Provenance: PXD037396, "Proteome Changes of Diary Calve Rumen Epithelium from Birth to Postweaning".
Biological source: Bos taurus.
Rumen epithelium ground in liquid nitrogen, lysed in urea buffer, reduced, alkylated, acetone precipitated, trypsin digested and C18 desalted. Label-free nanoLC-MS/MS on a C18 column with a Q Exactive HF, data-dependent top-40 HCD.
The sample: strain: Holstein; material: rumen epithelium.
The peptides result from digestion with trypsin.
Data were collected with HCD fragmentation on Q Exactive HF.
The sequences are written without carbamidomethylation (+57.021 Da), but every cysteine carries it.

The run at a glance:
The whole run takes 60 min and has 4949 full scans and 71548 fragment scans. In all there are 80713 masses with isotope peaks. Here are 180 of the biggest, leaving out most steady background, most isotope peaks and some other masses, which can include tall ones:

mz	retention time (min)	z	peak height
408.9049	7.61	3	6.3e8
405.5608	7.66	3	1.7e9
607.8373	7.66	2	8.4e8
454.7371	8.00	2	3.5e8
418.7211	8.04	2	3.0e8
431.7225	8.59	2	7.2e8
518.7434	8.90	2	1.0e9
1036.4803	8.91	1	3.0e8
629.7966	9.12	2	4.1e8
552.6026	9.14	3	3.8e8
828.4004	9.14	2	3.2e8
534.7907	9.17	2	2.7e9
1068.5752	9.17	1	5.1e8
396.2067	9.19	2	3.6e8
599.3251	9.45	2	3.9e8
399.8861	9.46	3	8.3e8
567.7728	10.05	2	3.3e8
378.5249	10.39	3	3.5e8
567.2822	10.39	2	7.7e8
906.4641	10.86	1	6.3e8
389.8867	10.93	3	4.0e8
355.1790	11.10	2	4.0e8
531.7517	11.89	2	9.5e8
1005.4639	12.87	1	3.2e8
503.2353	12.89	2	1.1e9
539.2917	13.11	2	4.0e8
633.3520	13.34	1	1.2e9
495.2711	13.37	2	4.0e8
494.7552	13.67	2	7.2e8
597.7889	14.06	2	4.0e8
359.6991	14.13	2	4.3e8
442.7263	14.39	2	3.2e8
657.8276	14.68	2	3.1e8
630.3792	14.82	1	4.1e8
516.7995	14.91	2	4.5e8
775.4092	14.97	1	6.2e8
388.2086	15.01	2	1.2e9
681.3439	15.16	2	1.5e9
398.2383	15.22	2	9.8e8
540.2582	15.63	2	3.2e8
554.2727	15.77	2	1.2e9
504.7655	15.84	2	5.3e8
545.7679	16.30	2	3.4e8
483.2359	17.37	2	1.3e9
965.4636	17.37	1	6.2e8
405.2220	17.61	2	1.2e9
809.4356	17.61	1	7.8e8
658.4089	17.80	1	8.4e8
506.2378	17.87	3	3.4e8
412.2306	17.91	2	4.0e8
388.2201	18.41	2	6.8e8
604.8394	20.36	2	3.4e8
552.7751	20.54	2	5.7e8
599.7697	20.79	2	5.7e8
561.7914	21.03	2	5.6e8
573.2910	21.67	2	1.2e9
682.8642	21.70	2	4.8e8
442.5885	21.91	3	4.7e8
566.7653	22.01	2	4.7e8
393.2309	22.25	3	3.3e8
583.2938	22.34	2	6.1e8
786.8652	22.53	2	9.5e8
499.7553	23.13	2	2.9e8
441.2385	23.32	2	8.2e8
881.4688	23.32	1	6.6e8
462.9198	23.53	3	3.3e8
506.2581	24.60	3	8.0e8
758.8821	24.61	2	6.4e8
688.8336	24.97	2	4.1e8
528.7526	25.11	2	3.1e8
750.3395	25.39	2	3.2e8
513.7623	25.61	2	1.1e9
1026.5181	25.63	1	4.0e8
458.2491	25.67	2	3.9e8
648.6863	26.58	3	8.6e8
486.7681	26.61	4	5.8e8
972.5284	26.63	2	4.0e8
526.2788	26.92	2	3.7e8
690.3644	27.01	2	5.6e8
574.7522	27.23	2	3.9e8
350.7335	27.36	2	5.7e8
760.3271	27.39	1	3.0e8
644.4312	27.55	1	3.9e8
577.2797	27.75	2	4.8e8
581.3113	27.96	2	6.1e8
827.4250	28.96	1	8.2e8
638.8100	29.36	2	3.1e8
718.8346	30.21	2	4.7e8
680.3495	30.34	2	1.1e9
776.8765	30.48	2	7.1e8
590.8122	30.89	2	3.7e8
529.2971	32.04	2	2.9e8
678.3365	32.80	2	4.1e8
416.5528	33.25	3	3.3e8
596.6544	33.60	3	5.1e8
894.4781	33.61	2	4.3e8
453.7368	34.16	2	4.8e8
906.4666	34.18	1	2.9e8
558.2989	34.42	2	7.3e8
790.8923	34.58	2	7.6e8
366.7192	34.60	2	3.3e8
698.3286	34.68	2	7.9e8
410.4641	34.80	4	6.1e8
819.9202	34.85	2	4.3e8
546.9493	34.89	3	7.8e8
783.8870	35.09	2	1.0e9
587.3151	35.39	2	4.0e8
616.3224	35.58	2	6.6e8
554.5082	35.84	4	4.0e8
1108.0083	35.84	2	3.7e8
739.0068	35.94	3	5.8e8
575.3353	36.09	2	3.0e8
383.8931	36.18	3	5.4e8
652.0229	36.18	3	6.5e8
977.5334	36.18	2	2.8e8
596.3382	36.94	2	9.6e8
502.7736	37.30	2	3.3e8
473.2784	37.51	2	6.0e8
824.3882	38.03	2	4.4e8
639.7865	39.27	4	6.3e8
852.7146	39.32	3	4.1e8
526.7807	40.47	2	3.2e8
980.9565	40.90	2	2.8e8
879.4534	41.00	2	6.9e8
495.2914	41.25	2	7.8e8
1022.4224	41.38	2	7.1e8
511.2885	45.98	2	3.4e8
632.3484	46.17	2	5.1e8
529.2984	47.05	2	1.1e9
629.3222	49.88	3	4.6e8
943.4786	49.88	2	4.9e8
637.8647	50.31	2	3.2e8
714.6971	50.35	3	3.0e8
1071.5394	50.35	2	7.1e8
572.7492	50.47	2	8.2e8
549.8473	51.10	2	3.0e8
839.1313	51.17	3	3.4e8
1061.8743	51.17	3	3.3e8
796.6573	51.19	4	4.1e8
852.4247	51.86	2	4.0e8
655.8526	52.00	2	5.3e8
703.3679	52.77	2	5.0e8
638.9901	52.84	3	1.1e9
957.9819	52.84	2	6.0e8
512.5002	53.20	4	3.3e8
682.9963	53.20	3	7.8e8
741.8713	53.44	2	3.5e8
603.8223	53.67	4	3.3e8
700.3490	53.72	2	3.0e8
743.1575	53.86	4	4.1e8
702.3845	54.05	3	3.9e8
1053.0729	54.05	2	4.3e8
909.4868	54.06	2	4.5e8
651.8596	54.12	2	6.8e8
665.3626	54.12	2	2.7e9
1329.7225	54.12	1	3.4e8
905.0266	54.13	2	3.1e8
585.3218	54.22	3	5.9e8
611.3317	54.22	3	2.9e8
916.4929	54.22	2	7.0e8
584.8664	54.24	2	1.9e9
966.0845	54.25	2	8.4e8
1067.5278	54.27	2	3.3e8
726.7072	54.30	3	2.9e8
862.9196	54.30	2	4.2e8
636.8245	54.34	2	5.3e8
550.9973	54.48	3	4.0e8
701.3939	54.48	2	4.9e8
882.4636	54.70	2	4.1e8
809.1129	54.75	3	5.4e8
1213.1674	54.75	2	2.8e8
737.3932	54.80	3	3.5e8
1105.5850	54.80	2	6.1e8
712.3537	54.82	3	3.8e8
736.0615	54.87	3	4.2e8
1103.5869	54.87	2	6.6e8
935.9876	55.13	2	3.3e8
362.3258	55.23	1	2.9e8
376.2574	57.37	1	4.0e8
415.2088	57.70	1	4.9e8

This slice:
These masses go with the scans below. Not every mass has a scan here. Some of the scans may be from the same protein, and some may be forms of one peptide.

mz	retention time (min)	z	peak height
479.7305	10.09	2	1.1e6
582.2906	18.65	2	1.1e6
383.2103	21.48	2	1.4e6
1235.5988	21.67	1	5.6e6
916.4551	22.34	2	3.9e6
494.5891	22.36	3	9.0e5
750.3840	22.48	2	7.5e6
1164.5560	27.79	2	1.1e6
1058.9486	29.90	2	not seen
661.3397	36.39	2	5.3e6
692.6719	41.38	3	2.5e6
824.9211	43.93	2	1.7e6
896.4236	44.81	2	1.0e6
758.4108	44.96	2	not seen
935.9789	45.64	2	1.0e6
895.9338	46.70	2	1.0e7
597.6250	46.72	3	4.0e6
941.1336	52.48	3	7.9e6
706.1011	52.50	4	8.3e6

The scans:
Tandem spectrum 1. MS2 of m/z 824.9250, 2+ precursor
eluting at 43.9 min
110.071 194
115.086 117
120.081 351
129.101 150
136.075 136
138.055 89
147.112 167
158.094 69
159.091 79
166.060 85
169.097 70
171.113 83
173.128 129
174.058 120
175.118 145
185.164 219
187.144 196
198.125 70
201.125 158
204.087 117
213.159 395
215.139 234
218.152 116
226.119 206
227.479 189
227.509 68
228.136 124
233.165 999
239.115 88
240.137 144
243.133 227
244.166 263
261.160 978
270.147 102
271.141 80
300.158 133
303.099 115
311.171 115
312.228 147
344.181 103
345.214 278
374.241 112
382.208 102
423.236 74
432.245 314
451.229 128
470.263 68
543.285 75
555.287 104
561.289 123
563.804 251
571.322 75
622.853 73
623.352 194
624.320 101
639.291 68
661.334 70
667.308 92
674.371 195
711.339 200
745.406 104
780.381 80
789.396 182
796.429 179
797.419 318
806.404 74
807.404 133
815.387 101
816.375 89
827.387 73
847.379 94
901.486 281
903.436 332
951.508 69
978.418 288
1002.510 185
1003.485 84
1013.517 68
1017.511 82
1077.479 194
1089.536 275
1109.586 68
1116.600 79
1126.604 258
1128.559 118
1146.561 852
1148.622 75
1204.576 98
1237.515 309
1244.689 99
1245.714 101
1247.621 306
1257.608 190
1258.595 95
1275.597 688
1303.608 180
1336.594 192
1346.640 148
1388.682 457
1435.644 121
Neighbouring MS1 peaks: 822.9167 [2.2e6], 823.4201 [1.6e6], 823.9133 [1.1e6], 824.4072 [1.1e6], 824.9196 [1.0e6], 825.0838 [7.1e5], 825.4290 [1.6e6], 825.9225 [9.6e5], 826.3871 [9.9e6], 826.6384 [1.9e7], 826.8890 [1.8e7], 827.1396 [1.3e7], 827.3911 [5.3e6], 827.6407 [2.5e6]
Marked peaks:
- 120.081: immonium F
- 129.101: y1-H2O
- 147.112: y1
- 233.165: a2
- 261.160: b2
- 345.214: y3
- 374.241: b3
- 432.245: y4
- 543.285: y5-H2O
- 561.289: y5
- 674.371: y6
- 789.396: y7
- 903.436: y8
- 1002.510: y9
- 1089.536: y10
- 1128.559: y11-H2O
- 1146.561: y11
- 1257.608: y12-H2O
- 1258.595: y12-NH3
- 1275.597: y12
- 1388.682: y13
Top candidate: LFLEGSVNDLESPTK
Probability: 0.99

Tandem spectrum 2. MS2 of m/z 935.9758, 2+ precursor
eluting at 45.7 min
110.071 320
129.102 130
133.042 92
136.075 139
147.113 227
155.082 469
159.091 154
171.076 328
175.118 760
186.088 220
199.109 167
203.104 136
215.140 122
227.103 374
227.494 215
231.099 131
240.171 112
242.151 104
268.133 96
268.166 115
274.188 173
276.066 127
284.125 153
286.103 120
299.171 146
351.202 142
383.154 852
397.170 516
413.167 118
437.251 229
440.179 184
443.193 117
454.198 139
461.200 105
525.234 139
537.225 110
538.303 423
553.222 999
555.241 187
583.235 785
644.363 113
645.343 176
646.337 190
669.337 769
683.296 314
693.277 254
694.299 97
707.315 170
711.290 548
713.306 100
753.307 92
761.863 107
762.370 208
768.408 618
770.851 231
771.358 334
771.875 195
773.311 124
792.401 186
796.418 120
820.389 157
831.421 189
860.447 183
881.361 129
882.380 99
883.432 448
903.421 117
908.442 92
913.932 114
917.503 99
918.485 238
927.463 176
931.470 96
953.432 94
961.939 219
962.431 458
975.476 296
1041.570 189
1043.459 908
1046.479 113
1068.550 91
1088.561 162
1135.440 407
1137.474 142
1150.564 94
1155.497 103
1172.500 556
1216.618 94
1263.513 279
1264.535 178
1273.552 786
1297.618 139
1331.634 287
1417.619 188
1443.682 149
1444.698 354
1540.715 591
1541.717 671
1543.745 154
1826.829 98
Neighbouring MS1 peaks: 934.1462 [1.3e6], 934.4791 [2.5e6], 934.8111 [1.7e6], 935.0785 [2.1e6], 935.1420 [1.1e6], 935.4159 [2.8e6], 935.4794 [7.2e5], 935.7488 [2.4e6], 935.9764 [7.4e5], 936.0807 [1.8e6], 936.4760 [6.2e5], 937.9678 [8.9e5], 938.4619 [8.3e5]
Marked peaks:
- 175.118: y1
- 186.088: b2
- 299.171: b3
- 860.447: y7
- 927.463: prec-NH3^2
- 975.476: y8
- 1088.561: y9
- 1216.618: y10
- 1331.634: y11
Top candidate: ANLQIDQLN[Deamidated]TDLNLER
Probability: 0.90

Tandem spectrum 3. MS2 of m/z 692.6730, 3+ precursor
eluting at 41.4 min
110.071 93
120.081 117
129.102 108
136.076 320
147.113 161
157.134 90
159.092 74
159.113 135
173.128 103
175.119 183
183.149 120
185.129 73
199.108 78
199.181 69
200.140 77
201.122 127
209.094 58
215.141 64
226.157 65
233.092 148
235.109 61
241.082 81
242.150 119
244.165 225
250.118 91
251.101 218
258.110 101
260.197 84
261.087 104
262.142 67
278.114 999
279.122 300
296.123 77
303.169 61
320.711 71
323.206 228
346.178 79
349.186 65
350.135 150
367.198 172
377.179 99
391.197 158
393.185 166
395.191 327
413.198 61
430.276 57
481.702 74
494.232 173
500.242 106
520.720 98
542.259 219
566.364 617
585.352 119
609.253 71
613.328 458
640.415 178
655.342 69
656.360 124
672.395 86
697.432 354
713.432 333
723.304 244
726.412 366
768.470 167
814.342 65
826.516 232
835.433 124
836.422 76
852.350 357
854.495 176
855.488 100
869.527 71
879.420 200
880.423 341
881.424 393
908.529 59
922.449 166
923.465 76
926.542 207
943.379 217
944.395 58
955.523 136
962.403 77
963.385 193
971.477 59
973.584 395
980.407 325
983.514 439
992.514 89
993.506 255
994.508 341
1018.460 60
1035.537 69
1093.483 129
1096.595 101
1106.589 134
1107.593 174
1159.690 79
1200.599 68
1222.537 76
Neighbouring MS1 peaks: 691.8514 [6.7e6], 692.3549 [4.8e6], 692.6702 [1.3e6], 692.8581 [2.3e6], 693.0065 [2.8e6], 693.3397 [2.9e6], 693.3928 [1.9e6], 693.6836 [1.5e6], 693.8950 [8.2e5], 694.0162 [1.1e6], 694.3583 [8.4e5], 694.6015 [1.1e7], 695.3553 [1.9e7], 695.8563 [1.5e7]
Marked peaks:
- 175.119: y1
- 393.185: y3
- 481.702: y8-H2O^2
- 494.232: y4
- 500.242: b4
- 613.328: b5
- 723.304: y6
- 726.412: b6
- 852.350: y7
- 955.523: a8
- 962.403: y8-H2O
- 963.385: y8-NH3
- 980.407: y8
- 983.514: b8
- 1093.483: y9
- 1096.595: b9
- 1222.537: y10
Top candidate: ERDVILQELQENDTSMR
Probability: 0.99
Likely co-fragmented peptide: EPSVFIFPPKPK (2+), giving y1 147.113, y2 244.165, y5 566.364, y6 713.432, y7 826.516, y8 973.584, y10 1159.690

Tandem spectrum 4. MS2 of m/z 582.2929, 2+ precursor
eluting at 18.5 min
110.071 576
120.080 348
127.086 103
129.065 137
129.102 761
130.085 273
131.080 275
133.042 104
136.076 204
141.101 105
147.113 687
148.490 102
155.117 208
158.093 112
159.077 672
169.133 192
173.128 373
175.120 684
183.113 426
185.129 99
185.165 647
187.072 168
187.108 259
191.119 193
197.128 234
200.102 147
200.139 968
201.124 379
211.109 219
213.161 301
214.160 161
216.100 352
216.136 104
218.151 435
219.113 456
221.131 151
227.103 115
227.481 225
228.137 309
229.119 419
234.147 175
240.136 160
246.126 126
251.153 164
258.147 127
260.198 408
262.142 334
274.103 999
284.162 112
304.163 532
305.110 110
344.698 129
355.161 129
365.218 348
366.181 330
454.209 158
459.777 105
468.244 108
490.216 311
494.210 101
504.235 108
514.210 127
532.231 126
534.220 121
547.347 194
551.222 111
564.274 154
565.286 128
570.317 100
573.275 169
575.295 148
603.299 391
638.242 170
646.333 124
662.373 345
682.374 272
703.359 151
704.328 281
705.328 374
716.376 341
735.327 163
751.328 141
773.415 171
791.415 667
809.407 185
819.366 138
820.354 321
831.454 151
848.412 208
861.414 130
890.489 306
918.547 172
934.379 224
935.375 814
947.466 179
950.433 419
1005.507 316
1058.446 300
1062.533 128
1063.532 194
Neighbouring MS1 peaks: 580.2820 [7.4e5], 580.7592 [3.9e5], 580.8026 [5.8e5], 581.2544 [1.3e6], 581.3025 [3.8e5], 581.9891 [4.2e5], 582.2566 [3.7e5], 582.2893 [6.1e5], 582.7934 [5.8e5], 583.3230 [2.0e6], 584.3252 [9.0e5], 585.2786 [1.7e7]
Marked peaks:
- 129.102: y1-H2O
- 130.085: y1-NH3
- 131.080: a2
- 147.113: y1
- 159.077: b2
- 260.198: y2
- 274.103: b3
- 355.161: b4-H2O
- 547.347: y5
- 662.373: y6
- 791.415: y7
- 890.489: y8
- 1005.507: y9
- 1062.533: y10
Top candidate: TGDVEDSTVLK
Probability: 0.99

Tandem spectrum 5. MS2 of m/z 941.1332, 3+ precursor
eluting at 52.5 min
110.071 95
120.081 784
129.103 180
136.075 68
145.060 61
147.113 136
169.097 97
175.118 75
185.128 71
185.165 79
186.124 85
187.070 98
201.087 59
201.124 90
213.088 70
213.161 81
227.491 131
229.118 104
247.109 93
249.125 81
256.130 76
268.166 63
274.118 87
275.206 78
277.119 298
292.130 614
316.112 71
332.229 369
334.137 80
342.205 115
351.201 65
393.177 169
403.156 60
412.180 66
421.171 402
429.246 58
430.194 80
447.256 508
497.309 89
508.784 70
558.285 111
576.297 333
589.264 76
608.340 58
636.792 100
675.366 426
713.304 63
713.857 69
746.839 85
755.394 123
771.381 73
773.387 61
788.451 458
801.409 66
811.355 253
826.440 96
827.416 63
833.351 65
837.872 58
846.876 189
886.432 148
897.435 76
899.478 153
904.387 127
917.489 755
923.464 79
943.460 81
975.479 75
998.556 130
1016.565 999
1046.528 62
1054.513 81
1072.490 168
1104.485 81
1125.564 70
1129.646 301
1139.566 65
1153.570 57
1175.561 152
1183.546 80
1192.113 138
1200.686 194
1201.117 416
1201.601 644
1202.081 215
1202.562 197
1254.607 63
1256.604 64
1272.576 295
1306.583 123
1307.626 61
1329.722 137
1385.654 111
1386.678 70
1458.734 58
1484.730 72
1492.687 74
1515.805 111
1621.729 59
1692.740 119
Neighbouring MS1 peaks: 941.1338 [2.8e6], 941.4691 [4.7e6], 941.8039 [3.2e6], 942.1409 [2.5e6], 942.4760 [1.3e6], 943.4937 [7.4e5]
Marked peaks:
- 120.081: immonium F
- 129.103: y1-H2O
- 145.060: b2
- 147.113: y1
- 169.097: internal-PA
- 185.128: internal-AI
- 185.165: internal-IV-CO
- 186.124: internal-GK
- 187.070: internal-GE
- 201.087: internal-EA
- 201.124: internal-SL
- 213.161: internal-IV
- 229.118: internal-VE
- 249.125: internal-FE-CO
- 256.130: internal-PAS
- 274.118: b3-H2O
- 275.206: y2
- 277.119: internal-FE
- 292.130: b3
- 316.112: internal-GEE
- 332.229: y3
- 342.205: internal-IVE
- 393.177: a4
- 403.156: b4-H2O
- 421.171: b4
- 429.246: y4-H2O
- 430.194: internal-EN[Deamidated]GK
- 447.256: y4
- 497.309: internal-PASLK
- 508.784: y9^2
- 558.285: y5-H2O
- 576.297: y5
- 589.264: b6
- 675.366: y6
- 746.839: b14^2
- 771.381: b8-H2O
- 788.451: y7
- 811.355: b15^2
- 837.872: b16-H2O^2
- 846.876: b16^2
- 899.478: b9-H2O
- 917.489: b9
- 998.556: y9-H2O
- 1016.565: y9
- 1046.528: b10
- 1129.646: y10
- 1175.561: b11
- 1192.113: y22-H2O^2
- 1200.686: y11
- 1201.117: y22^2
- 1306.583: b12
- 1329.722: y12
- 1492.687: b14
- 1515.805: y14
- 1621.729: b15
- 1692.740: b16
Top candidate: SGFEPASLKEEMGEEAIVELVEN[Deamidated]GKK
Probability: 0.99

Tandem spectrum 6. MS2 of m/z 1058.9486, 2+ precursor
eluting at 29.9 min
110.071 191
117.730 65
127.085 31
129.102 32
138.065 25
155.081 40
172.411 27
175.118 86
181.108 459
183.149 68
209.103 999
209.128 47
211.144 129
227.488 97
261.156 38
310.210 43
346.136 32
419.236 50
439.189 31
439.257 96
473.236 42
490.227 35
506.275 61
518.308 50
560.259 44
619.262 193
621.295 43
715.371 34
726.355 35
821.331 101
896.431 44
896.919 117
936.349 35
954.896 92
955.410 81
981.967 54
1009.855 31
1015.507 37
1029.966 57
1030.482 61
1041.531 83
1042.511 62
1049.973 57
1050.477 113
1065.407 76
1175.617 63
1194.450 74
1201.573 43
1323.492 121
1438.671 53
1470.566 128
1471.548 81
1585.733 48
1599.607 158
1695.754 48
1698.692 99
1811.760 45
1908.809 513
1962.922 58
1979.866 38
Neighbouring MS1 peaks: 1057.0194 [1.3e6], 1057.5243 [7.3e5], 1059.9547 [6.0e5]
Marked peaks:
- 110.071: immonium H
- 181.108: a2
- 183.149: internal-PL-CO
- 209.103: b2
- 211.144: internal-PL
- 419.236: b4
- 439.257: internal-PLVE
- 490.227: y4
- 518.308: b5
- 619.262: y5
- 715.371: internal-PLVEFE
- 821.331: y7
- 936.349: y8
- 954.896: y16^2
- 1049.973: prec-H2O^2
- 1050.477: prec-H2O^2+i
- 1065.407: y9
- 1194.450: y10
- 1323.492: y11
- 1470.566: y12
- 1599.607: y13
- 1698.692: y14
- 1811.760: y15
- 1908.809: y16
- 1979.866: y17
Top candidate: HAPLVEFEEEDSDEREAD
Probability: 0.99

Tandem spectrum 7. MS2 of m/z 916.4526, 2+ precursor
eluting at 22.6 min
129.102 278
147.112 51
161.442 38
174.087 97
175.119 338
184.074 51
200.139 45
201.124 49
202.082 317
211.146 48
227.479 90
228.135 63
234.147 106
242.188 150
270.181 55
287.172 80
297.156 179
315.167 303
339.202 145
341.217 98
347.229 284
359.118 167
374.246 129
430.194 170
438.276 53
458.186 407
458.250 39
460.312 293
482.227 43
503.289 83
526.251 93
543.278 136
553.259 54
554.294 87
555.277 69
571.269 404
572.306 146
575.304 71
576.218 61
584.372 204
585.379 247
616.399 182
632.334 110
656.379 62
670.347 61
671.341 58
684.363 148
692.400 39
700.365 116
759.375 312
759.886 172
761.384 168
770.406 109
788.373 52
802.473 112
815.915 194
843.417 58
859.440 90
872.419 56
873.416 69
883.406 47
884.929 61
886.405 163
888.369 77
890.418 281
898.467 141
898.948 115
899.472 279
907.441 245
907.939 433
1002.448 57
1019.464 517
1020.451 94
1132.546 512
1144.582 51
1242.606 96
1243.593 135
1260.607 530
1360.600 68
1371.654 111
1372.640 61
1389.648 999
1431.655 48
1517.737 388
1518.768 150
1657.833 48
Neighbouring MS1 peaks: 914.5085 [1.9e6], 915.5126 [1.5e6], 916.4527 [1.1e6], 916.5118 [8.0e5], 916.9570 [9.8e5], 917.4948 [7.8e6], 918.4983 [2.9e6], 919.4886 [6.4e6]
Marked peaks:
- 174.087: a2
- 175.119: y1
- 184.074: b2-H2O
- 200.139: internal-AK
- 201.124: internal-SL
- 202.082: b2
- 242.188: internal-LK
- 287.172: a3
- 297.156: b3-H2O
- 315.167: b3
- 374.246: y3
- 503.289: y4
- 554.294: b5-H2O
- 555.277: b5-NH3
- 572.306: b5
- 632.334: y5
- 700.365: b6
- 759.375: y12^2
- 761.384: y6
- 815.915: y13^2
- 859.440: y14^2
- 872.419: y7-H2O
- 890.418: y7
- 907.441: prec-H2O^2
- 907.939: prec-NH3^2
- 1002.448: y8-NH3
- 1019.464: y8
- 1132.546: y9
- 1242.606: y10-H2O
- 1243.593: y10-NH3
- 1260.607: y10
- 1371.654: y11-H2O
- 1372.640: y11-NH3
- 1389.648: y11
- 1517.737: y12
Top candidate: NSLKEQLEEEEEAKR
Probability: 0.99

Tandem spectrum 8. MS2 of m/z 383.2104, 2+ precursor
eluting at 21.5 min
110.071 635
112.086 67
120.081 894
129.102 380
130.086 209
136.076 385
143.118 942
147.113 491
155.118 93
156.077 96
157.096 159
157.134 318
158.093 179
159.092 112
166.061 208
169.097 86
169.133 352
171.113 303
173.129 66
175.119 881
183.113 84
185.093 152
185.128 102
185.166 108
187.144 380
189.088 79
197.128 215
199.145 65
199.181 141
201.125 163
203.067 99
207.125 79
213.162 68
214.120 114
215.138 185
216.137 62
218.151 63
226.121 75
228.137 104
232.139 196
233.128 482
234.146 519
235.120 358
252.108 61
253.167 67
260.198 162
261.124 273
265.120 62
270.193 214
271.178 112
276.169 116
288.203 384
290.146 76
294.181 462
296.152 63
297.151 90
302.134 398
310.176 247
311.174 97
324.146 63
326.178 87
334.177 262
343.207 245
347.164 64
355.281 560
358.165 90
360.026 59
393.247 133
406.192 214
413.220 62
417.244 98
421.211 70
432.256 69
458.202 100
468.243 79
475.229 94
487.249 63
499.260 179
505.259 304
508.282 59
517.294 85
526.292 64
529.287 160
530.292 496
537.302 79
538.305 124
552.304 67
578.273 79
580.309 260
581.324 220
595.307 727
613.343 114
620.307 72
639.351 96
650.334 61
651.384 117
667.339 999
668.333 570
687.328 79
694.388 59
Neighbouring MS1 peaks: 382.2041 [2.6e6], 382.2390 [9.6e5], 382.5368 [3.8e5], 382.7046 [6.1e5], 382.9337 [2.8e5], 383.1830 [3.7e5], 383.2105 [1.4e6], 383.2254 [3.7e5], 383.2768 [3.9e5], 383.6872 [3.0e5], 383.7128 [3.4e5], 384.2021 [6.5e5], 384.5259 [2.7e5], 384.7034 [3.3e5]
Marked peaks:
- 120.081: immonium F
- 129.102: y1-H2O
- 130.086: y1-NH3
- 143.118: a2
- 147.113: y1
- 171.113: b2
- 276.169: y2-H2O
- 294.181: y2
- 302.134: internal-VSD
- 393.247: y3
- 508.282: y4
- 595.307: y5
Top candidate: AVSDVFK
Probability: 0.99

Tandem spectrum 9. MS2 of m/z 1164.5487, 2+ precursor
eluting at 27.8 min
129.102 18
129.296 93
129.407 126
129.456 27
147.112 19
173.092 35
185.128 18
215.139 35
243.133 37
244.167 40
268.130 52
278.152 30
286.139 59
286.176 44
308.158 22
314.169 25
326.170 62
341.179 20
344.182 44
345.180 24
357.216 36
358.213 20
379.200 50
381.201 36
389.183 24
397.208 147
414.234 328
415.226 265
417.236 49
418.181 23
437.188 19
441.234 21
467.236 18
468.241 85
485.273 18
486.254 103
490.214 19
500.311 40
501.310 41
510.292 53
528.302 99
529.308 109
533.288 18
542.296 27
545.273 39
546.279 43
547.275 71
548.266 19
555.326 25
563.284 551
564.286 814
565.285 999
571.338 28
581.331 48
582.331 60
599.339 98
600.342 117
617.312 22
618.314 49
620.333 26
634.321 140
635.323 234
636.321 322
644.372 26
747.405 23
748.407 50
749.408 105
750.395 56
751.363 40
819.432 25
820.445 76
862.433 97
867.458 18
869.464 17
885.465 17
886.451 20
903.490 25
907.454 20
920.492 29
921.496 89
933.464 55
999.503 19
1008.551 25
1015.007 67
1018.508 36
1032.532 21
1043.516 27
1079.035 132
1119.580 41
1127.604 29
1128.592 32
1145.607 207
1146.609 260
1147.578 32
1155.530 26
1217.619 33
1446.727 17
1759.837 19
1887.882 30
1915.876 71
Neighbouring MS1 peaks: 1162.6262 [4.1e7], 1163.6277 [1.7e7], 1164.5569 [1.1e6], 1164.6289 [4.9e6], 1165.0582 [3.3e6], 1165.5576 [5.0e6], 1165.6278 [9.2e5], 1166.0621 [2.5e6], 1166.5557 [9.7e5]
Marked peaks:
- 129.102: y1-H2O
- 147.112: y1
- 357.216: y3-H2O
- 533.288: y5
- 617.312: y6-NH3
- 862.433: y8
- 933.464: y9
- 1032.532: y10
- 1155.530: prec-H2O^2
- 1217.619: y13
- 1446.727: y15
Top candidate: YLSSASSGETQGGAVAPMTGTVEK
Probability: 0.90

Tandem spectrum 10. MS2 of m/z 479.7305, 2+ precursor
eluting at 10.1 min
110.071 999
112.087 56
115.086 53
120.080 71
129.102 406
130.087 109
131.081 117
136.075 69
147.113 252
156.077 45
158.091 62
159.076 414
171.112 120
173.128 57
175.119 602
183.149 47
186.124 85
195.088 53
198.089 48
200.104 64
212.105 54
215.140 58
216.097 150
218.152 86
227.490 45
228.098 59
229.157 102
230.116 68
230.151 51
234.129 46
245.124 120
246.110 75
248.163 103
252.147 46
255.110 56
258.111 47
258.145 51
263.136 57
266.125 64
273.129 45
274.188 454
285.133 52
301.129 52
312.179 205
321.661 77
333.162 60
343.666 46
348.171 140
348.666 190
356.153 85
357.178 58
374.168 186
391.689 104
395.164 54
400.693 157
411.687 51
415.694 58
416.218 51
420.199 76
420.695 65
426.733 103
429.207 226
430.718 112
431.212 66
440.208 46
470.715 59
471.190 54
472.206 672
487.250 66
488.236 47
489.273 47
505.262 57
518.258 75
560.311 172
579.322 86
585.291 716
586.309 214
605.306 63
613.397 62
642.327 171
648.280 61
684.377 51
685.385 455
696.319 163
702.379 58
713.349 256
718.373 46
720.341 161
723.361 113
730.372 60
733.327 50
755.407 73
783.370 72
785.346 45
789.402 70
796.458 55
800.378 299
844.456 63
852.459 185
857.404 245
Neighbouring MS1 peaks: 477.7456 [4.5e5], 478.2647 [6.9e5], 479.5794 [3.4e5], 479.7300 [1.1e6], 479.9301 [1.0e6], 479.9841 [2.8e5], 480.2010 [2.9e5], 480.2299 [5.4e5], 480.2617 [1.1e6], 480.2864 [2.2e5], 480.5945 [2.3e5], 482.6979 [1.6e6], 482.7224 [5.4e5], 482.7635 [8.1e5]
Marked peaks:
- 110.071: immonium H
- 112.087: immonium R-NH3
- 131.081: a2
- 158.091: y1-NH3
- 159.076: b2
- 175.119: y1
- 198.089: internal-SQ-H2O
- 216.097: internal-SQ
- 228.098: b3-H2O
- 246.110: b3
- 312.179: y2
- 348.666: y5-NH3^2
- 356.153: b4-H2O
- 357.178: y5^2
- 374.168: b4
- 391.689: y6-H2O^2
- 400.693: y6^2
- 420.199: y7-H2O^2
- 420.695: y7-NH3^2
- 429.207: y7^2
- 472.206: y3
- 487.250: b5
- 585.291: y4
- 696.319: y5-NH3
- 713.349: y5
- 800.378: y6
- 857.404: y7
Top candidate: TGSQICHR
Probability: 0.99

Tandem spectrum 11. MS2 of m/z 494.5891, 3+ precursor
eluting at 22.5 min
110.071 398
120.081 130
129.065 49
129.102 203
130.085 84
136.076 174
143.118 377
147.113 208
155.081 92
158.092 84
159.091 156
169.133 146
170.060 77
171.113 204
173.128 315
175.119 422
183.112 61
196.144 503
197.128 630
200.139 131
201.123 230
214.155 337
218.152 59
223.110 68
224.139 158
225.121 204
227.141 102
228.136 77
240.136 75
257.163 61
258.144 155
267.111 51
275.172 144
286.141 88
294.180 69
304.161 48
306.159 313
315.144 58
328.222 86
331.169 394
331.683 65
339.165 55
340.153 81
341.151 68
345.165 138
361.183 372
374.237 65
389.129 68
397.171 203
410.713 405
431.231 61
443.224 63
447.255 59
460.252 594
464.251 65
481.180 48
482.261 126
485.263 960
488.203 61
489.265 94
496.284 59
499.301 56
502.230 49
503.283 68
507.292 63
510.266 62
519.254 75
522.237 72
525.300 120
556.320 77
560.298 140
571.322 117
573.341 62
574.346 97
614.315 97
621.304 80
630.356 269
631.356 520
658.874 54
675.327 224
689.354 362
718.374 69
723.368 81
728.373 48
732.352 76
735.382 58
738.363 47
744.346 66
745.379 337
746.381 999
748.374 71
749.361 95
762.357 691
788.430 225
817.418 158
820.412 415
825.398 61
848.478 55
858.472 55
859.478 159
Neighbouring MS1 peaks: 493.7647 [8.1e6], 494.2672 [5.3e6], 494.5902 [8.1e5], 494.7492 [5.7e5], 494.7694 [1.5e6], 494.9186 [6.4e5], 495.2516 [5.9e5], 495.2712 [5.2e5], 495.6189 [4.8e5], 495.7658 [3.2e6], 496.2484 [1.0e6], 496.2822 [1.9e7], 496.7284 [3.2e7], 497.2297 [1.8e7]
Marked peaks:
- 110.071: immonium H
- 158.092: y1-NH3
- 175.119: y1
- 214.155: a2
- 224.139: b2-H2O
- 225.121: b2-NH3
- 306.159: y2
- 331.683: b6^2
- 431.231: b8^2
- 507.292: b5-H2O
- 522.237: y4
- 525.300: b5
- 621.304: y5
- 749.361: y6
- 820.412: y7
Top candidate: QIST[Dehydrated]LHAQVTDMR
Probability: 0.50
Other possibilities: QIS[Dehydrated]TLHAQVTDMR (0.35)
The site of the modification is ambiguous.

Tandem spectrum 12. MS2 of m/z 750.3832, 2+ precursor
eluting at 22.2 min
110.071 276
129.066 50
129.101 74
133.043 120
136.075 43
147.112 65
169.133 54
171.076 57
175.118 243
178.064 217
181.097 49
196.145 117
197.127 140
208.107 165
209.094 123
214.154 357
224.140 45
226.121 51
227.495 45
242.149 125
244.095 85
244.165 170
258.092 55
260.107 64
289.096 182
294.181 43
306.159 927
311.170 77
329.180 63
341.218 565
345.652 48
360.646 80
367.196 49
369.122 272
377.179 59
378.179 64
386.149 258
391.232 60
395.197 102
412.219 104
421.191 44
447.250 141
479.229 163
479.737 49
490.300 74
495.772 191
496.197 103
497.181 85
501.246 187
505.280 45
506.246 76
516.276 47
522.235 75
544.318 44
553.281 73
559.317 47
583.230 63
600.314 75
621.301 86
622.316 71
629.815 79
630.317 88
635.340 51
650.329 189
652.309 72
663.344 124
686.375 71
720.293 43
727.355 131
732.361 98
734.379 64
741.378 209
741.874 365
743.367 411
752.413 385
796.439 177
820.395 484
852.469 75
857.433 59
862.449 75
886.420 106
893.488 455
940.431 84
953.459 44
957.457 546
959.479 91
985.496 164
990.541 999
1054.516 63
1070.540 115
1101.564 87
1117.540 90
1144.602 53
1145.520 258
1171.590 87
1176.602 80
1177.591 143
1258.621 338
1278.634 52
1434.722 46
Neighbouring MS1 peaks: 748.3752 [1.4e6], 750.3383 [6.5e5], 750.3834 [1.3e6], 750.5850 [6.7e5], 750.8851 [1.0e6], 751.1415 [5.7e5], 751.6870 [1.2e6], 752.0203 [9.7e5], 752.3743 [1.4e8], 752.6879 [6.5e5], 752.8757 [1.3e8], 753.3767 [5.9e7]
Marked peaks:
- 110.071: immonium H
- 175.118: y1
- 214.154: a2
- 224.140: b2-H2O
- 242.149: b2
- 306.159: y2
- 311.170: b3-H2O
- 329.180: b3
- 412.219: b4-H2O
- 421.191: y3
- 479.229: y8^2
- 522.235: y4
- 621.301: y5
- 629.815: y11^2
- 630.317: y11^2+i
- 663.344: b6-NH3
- 734.379: b7-NH3
- 741.378: prec-H2O^2
- 741.874: prec-NH3^2
- 820.395: y7
- 862.449: b8-NH3
- 940.431: y8-NH3
- 957.457: y8
- 1070.540: y9
- 1171.590: y10
- 1176.602: b11-H2O
- 1177.591: b11-NH3
- 1258.621: y11
Top candidate: QISTLHAQVTDMR
Probability: 0.99

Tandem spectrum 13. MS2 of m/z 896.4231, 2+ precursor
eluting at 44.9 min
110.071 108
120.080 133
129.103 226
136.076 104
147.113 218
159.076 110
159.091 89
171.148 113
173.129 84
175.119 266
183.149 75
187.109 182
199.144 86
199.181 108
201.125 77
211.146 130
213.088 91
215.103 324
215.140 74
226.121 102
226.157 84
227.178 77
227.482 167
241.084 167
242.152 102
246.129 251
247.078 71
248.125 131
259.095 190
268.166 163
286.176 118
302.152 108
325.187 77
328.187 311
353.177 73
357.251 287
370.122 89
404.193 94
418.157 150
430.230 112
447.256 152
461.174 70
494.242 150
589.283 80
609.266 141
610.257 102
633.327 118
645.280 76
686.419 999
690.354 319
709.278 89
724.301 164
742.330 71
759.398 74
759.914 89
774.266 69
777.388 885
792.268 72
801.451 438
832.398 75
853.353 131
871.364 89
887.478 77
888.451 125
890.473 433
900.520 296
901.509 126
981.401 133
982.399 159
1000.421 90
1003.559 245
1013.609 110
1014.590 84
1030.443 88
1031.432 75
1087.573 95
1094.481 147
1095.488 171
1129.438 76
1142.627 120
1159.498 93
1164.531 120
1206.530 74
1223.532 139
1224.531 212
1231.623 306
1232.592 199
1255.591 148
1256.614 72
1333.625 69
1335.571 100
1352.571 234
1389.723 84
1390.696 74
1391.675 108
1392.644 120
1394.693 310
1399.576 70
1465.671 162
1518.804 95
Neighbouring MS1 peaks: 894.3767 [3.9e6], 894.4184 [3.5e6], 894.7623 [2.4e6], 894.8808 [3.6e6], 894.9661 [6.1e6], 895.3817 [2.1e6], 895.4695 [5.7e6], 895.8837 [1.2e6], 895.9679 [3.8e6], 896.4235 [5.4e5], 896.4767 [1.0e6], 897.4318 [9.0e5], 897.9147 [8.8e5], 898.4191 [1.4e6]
Marked peaks:
- 175.119: y1
- 187.109: a2
- 215.103: b2
- 328.187: b3
- 494.242: y4
- 609.266: y5
- 724.301: y6
- 981.401: y8
- 982.399: y8+i
- 1094.481: y9
- 1095.488: y9+i
- 1223.532: y10
Top candidate: DVILQELQEN[Deamidated]DTSMR
Probability: 0.90

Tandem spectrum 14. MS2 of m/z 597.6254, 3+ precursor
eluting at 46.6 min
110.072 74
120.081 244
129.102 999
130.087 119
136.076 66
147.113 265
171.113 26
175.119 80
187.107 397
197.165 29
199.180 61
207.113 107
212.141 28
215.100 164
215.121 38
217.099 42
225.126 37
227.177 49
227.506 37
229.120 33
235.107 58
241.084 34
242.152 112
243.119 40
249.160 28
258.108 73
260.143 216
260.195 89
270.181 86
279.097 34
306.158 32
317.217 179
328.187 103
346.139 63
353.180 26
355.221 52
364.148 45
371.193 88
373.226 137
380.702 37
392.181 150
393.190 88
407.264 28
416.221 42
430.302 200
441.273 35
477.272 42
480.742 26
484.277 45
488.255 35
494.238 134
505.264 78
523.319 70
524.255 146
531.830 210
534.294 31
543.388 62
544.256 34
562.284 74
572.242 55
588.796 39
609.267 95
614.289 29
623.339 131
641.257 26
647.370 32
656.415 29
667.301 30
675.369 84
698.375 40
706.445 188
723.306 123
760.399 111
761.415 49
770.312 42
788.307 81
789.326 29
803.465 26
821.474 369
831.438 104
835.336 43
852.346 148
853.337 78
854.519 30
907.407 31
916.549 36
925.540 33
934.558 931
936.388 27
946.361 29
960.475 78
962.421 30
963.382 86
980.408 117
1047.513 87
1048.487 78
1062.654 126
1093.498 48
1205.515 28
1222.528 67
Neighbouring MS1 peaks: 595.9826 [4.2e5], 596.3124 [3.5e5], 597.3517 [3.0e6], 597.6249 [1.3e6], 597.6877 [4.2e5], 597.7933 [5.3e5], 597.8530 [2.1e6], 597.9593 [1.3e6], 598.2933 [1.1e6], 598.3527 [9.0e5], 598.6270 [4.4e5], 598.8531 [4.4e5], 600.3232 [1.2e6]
Compared with scan 13, the neutral mass is about 0.98 Da lighter. Shared peaks include scan 13's b2, b3, y1, y4 and y5. Shifted by that mass: scan 13's y8 to 980.408, y9 to 1093.498, y10 to 1222.528.
Marked peaks:
- 175.119: y1
- 187.107: a2
- 215.100: b2
- 306.158: y2
- 328.187: b3
- 393.190: y3
- 441.273: b4
- 494.238: y4
- 609.267: y5
- 667.301: y11-NH3^2
- 698.375: b6
- 723.306: y6
- 835.336: y7-NH3
- 852.346: y7
- 963.382: y8-NH3
- 980.408: y8
- 1093.498: y9
- 1205.515: y10-NH3
- 1222.528: y10
Top candidate: DVILQELQENDTSMR
Probability: 0.99
Likely co-fragmented peptide: MKLDYILGLK (2+), giving y1 147.113, b2 260.143, y2 260.195, y3 317.217, b3 373.226, y4 430.302, b4 488.255, y5 543.388, y6 706.445, y7 821.474, y8 934.558, y9 1062.654

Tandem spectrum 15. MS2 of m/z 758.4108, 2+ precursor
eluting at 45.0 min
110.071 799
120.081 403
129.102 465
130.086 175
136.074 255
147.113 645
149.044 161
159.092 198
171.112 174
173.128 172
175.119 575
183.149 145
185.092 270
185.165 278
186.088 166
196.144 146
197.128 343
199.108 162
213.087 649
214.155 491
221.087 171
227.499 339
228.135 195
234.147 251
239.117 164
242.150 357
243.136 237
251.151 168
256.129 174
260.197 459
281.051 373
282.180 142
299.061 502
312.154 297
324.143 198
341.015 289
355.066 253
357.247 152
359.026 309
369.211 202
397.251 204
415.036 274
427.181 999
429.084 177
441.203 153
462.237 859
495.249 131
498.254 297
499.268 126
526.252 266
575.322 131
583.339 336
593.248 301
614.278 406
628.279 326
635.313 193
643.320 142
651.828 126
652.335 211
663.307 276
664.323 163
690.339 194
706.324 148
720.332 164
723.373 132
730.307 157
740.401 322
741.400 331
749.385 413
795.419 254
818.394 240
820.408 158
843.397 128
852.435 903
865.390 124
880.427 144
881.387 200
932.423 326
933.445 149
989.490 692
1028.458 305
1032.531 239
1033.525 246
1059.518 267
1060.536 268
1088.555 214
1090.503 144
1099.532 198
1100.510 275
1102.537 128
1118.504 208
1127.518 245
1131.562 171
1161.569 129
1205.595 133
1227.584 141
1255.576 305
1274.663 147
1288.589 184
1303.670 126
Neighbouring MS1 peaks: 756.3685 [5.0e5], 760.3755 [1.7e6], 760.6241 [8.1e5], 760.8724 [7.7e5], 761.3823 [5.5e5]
Marked peaks:
- 129.102: y1-H2O
- 130.086: y1-NH3
- 147.113: y1
- 214.155: a2
- 234.147: y2
- 242.150: b2
- 462.237: y4
- 575.322: y5
- 795.419: b7-H2O
- 1032.531: y9
- 1033.525: y9+i
- 1274.663: y11
Top candidate: QILESELQIPMSK
Probability: 0.80

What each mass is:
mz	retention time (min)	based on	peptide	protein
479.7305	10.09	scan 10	TGSQICHR	UQCRC1
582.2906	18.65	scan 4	TGDVEDSTVLK	FAF1
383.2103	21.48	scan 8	AVSDVFK	MCCC1
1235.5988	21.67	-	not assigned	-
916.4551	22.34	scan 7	NSLKEQLEEEEEAKR	MYH9
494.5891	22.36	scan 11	QIST[Dehydrated]LHAQVTDMR (site uncertain)	MYH9
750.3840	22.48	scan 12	QISTLHAQVTDMR	MYH9
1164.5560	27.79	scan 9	YLSSASSGETQGGAVAPMTGTVEK	MCCC1
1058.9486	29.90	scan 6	HAPLVEFEEEDSDEREAD	MCCC1
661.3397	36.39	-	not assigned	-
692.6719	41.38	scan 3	ERDVILQELQENDTSMR	UQCRC1
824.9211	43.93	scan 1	LFLEGSVNDLESPTK	DUOXA2
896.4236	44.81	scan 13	DVILQELQEN[Deamidated]DTSMR	UQCRC1
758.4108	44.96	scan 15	QILESELQIPMSK (uncertain)	FAF1, if the peptide is right
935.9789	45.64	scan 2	ANLQIDQLN[Deamidated]TDLNLER	MYH9
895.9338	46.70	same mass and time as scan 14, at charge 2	DVILQELQENDTSMR	UQCRC1
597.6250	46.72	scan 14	DVILQELQENDTSMR	UQCRC1
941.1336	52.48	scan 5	SGFEPASLKEEMGEEAIVELVEN[Deamidated]GKK	MYH9
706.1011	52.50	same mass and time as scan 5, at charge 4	SGFEPASLKEEMGEEAIVELVEN[Deamidated]GKK	MYH9

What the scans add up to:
- Scans 2, 5, 7, 11 and 12: 4 peptides of Myosin-9 (MYH9, F1MQ37). These scans cover residues 39-64, 1339-1353, 1358-1370 and 1755-1770 of its 1965 residues.
- Scans 3, 10, 13 and 14: 3 peptides of Cytochrome b-c1 complex subunit 1, mitochondrial (UQCRC1, P31800). These scans cover residues 164-180 and 271-278 of its 480 residues.
- Scans 6, 8 and 9: 3 peptides of Methylcrotonoyl-CoA carboxylase subunit alpha, mitochondrial (MCCC1, E1BGC1). These scans cover residues 545-551, 660-683 and 732-749 of its 749 residues.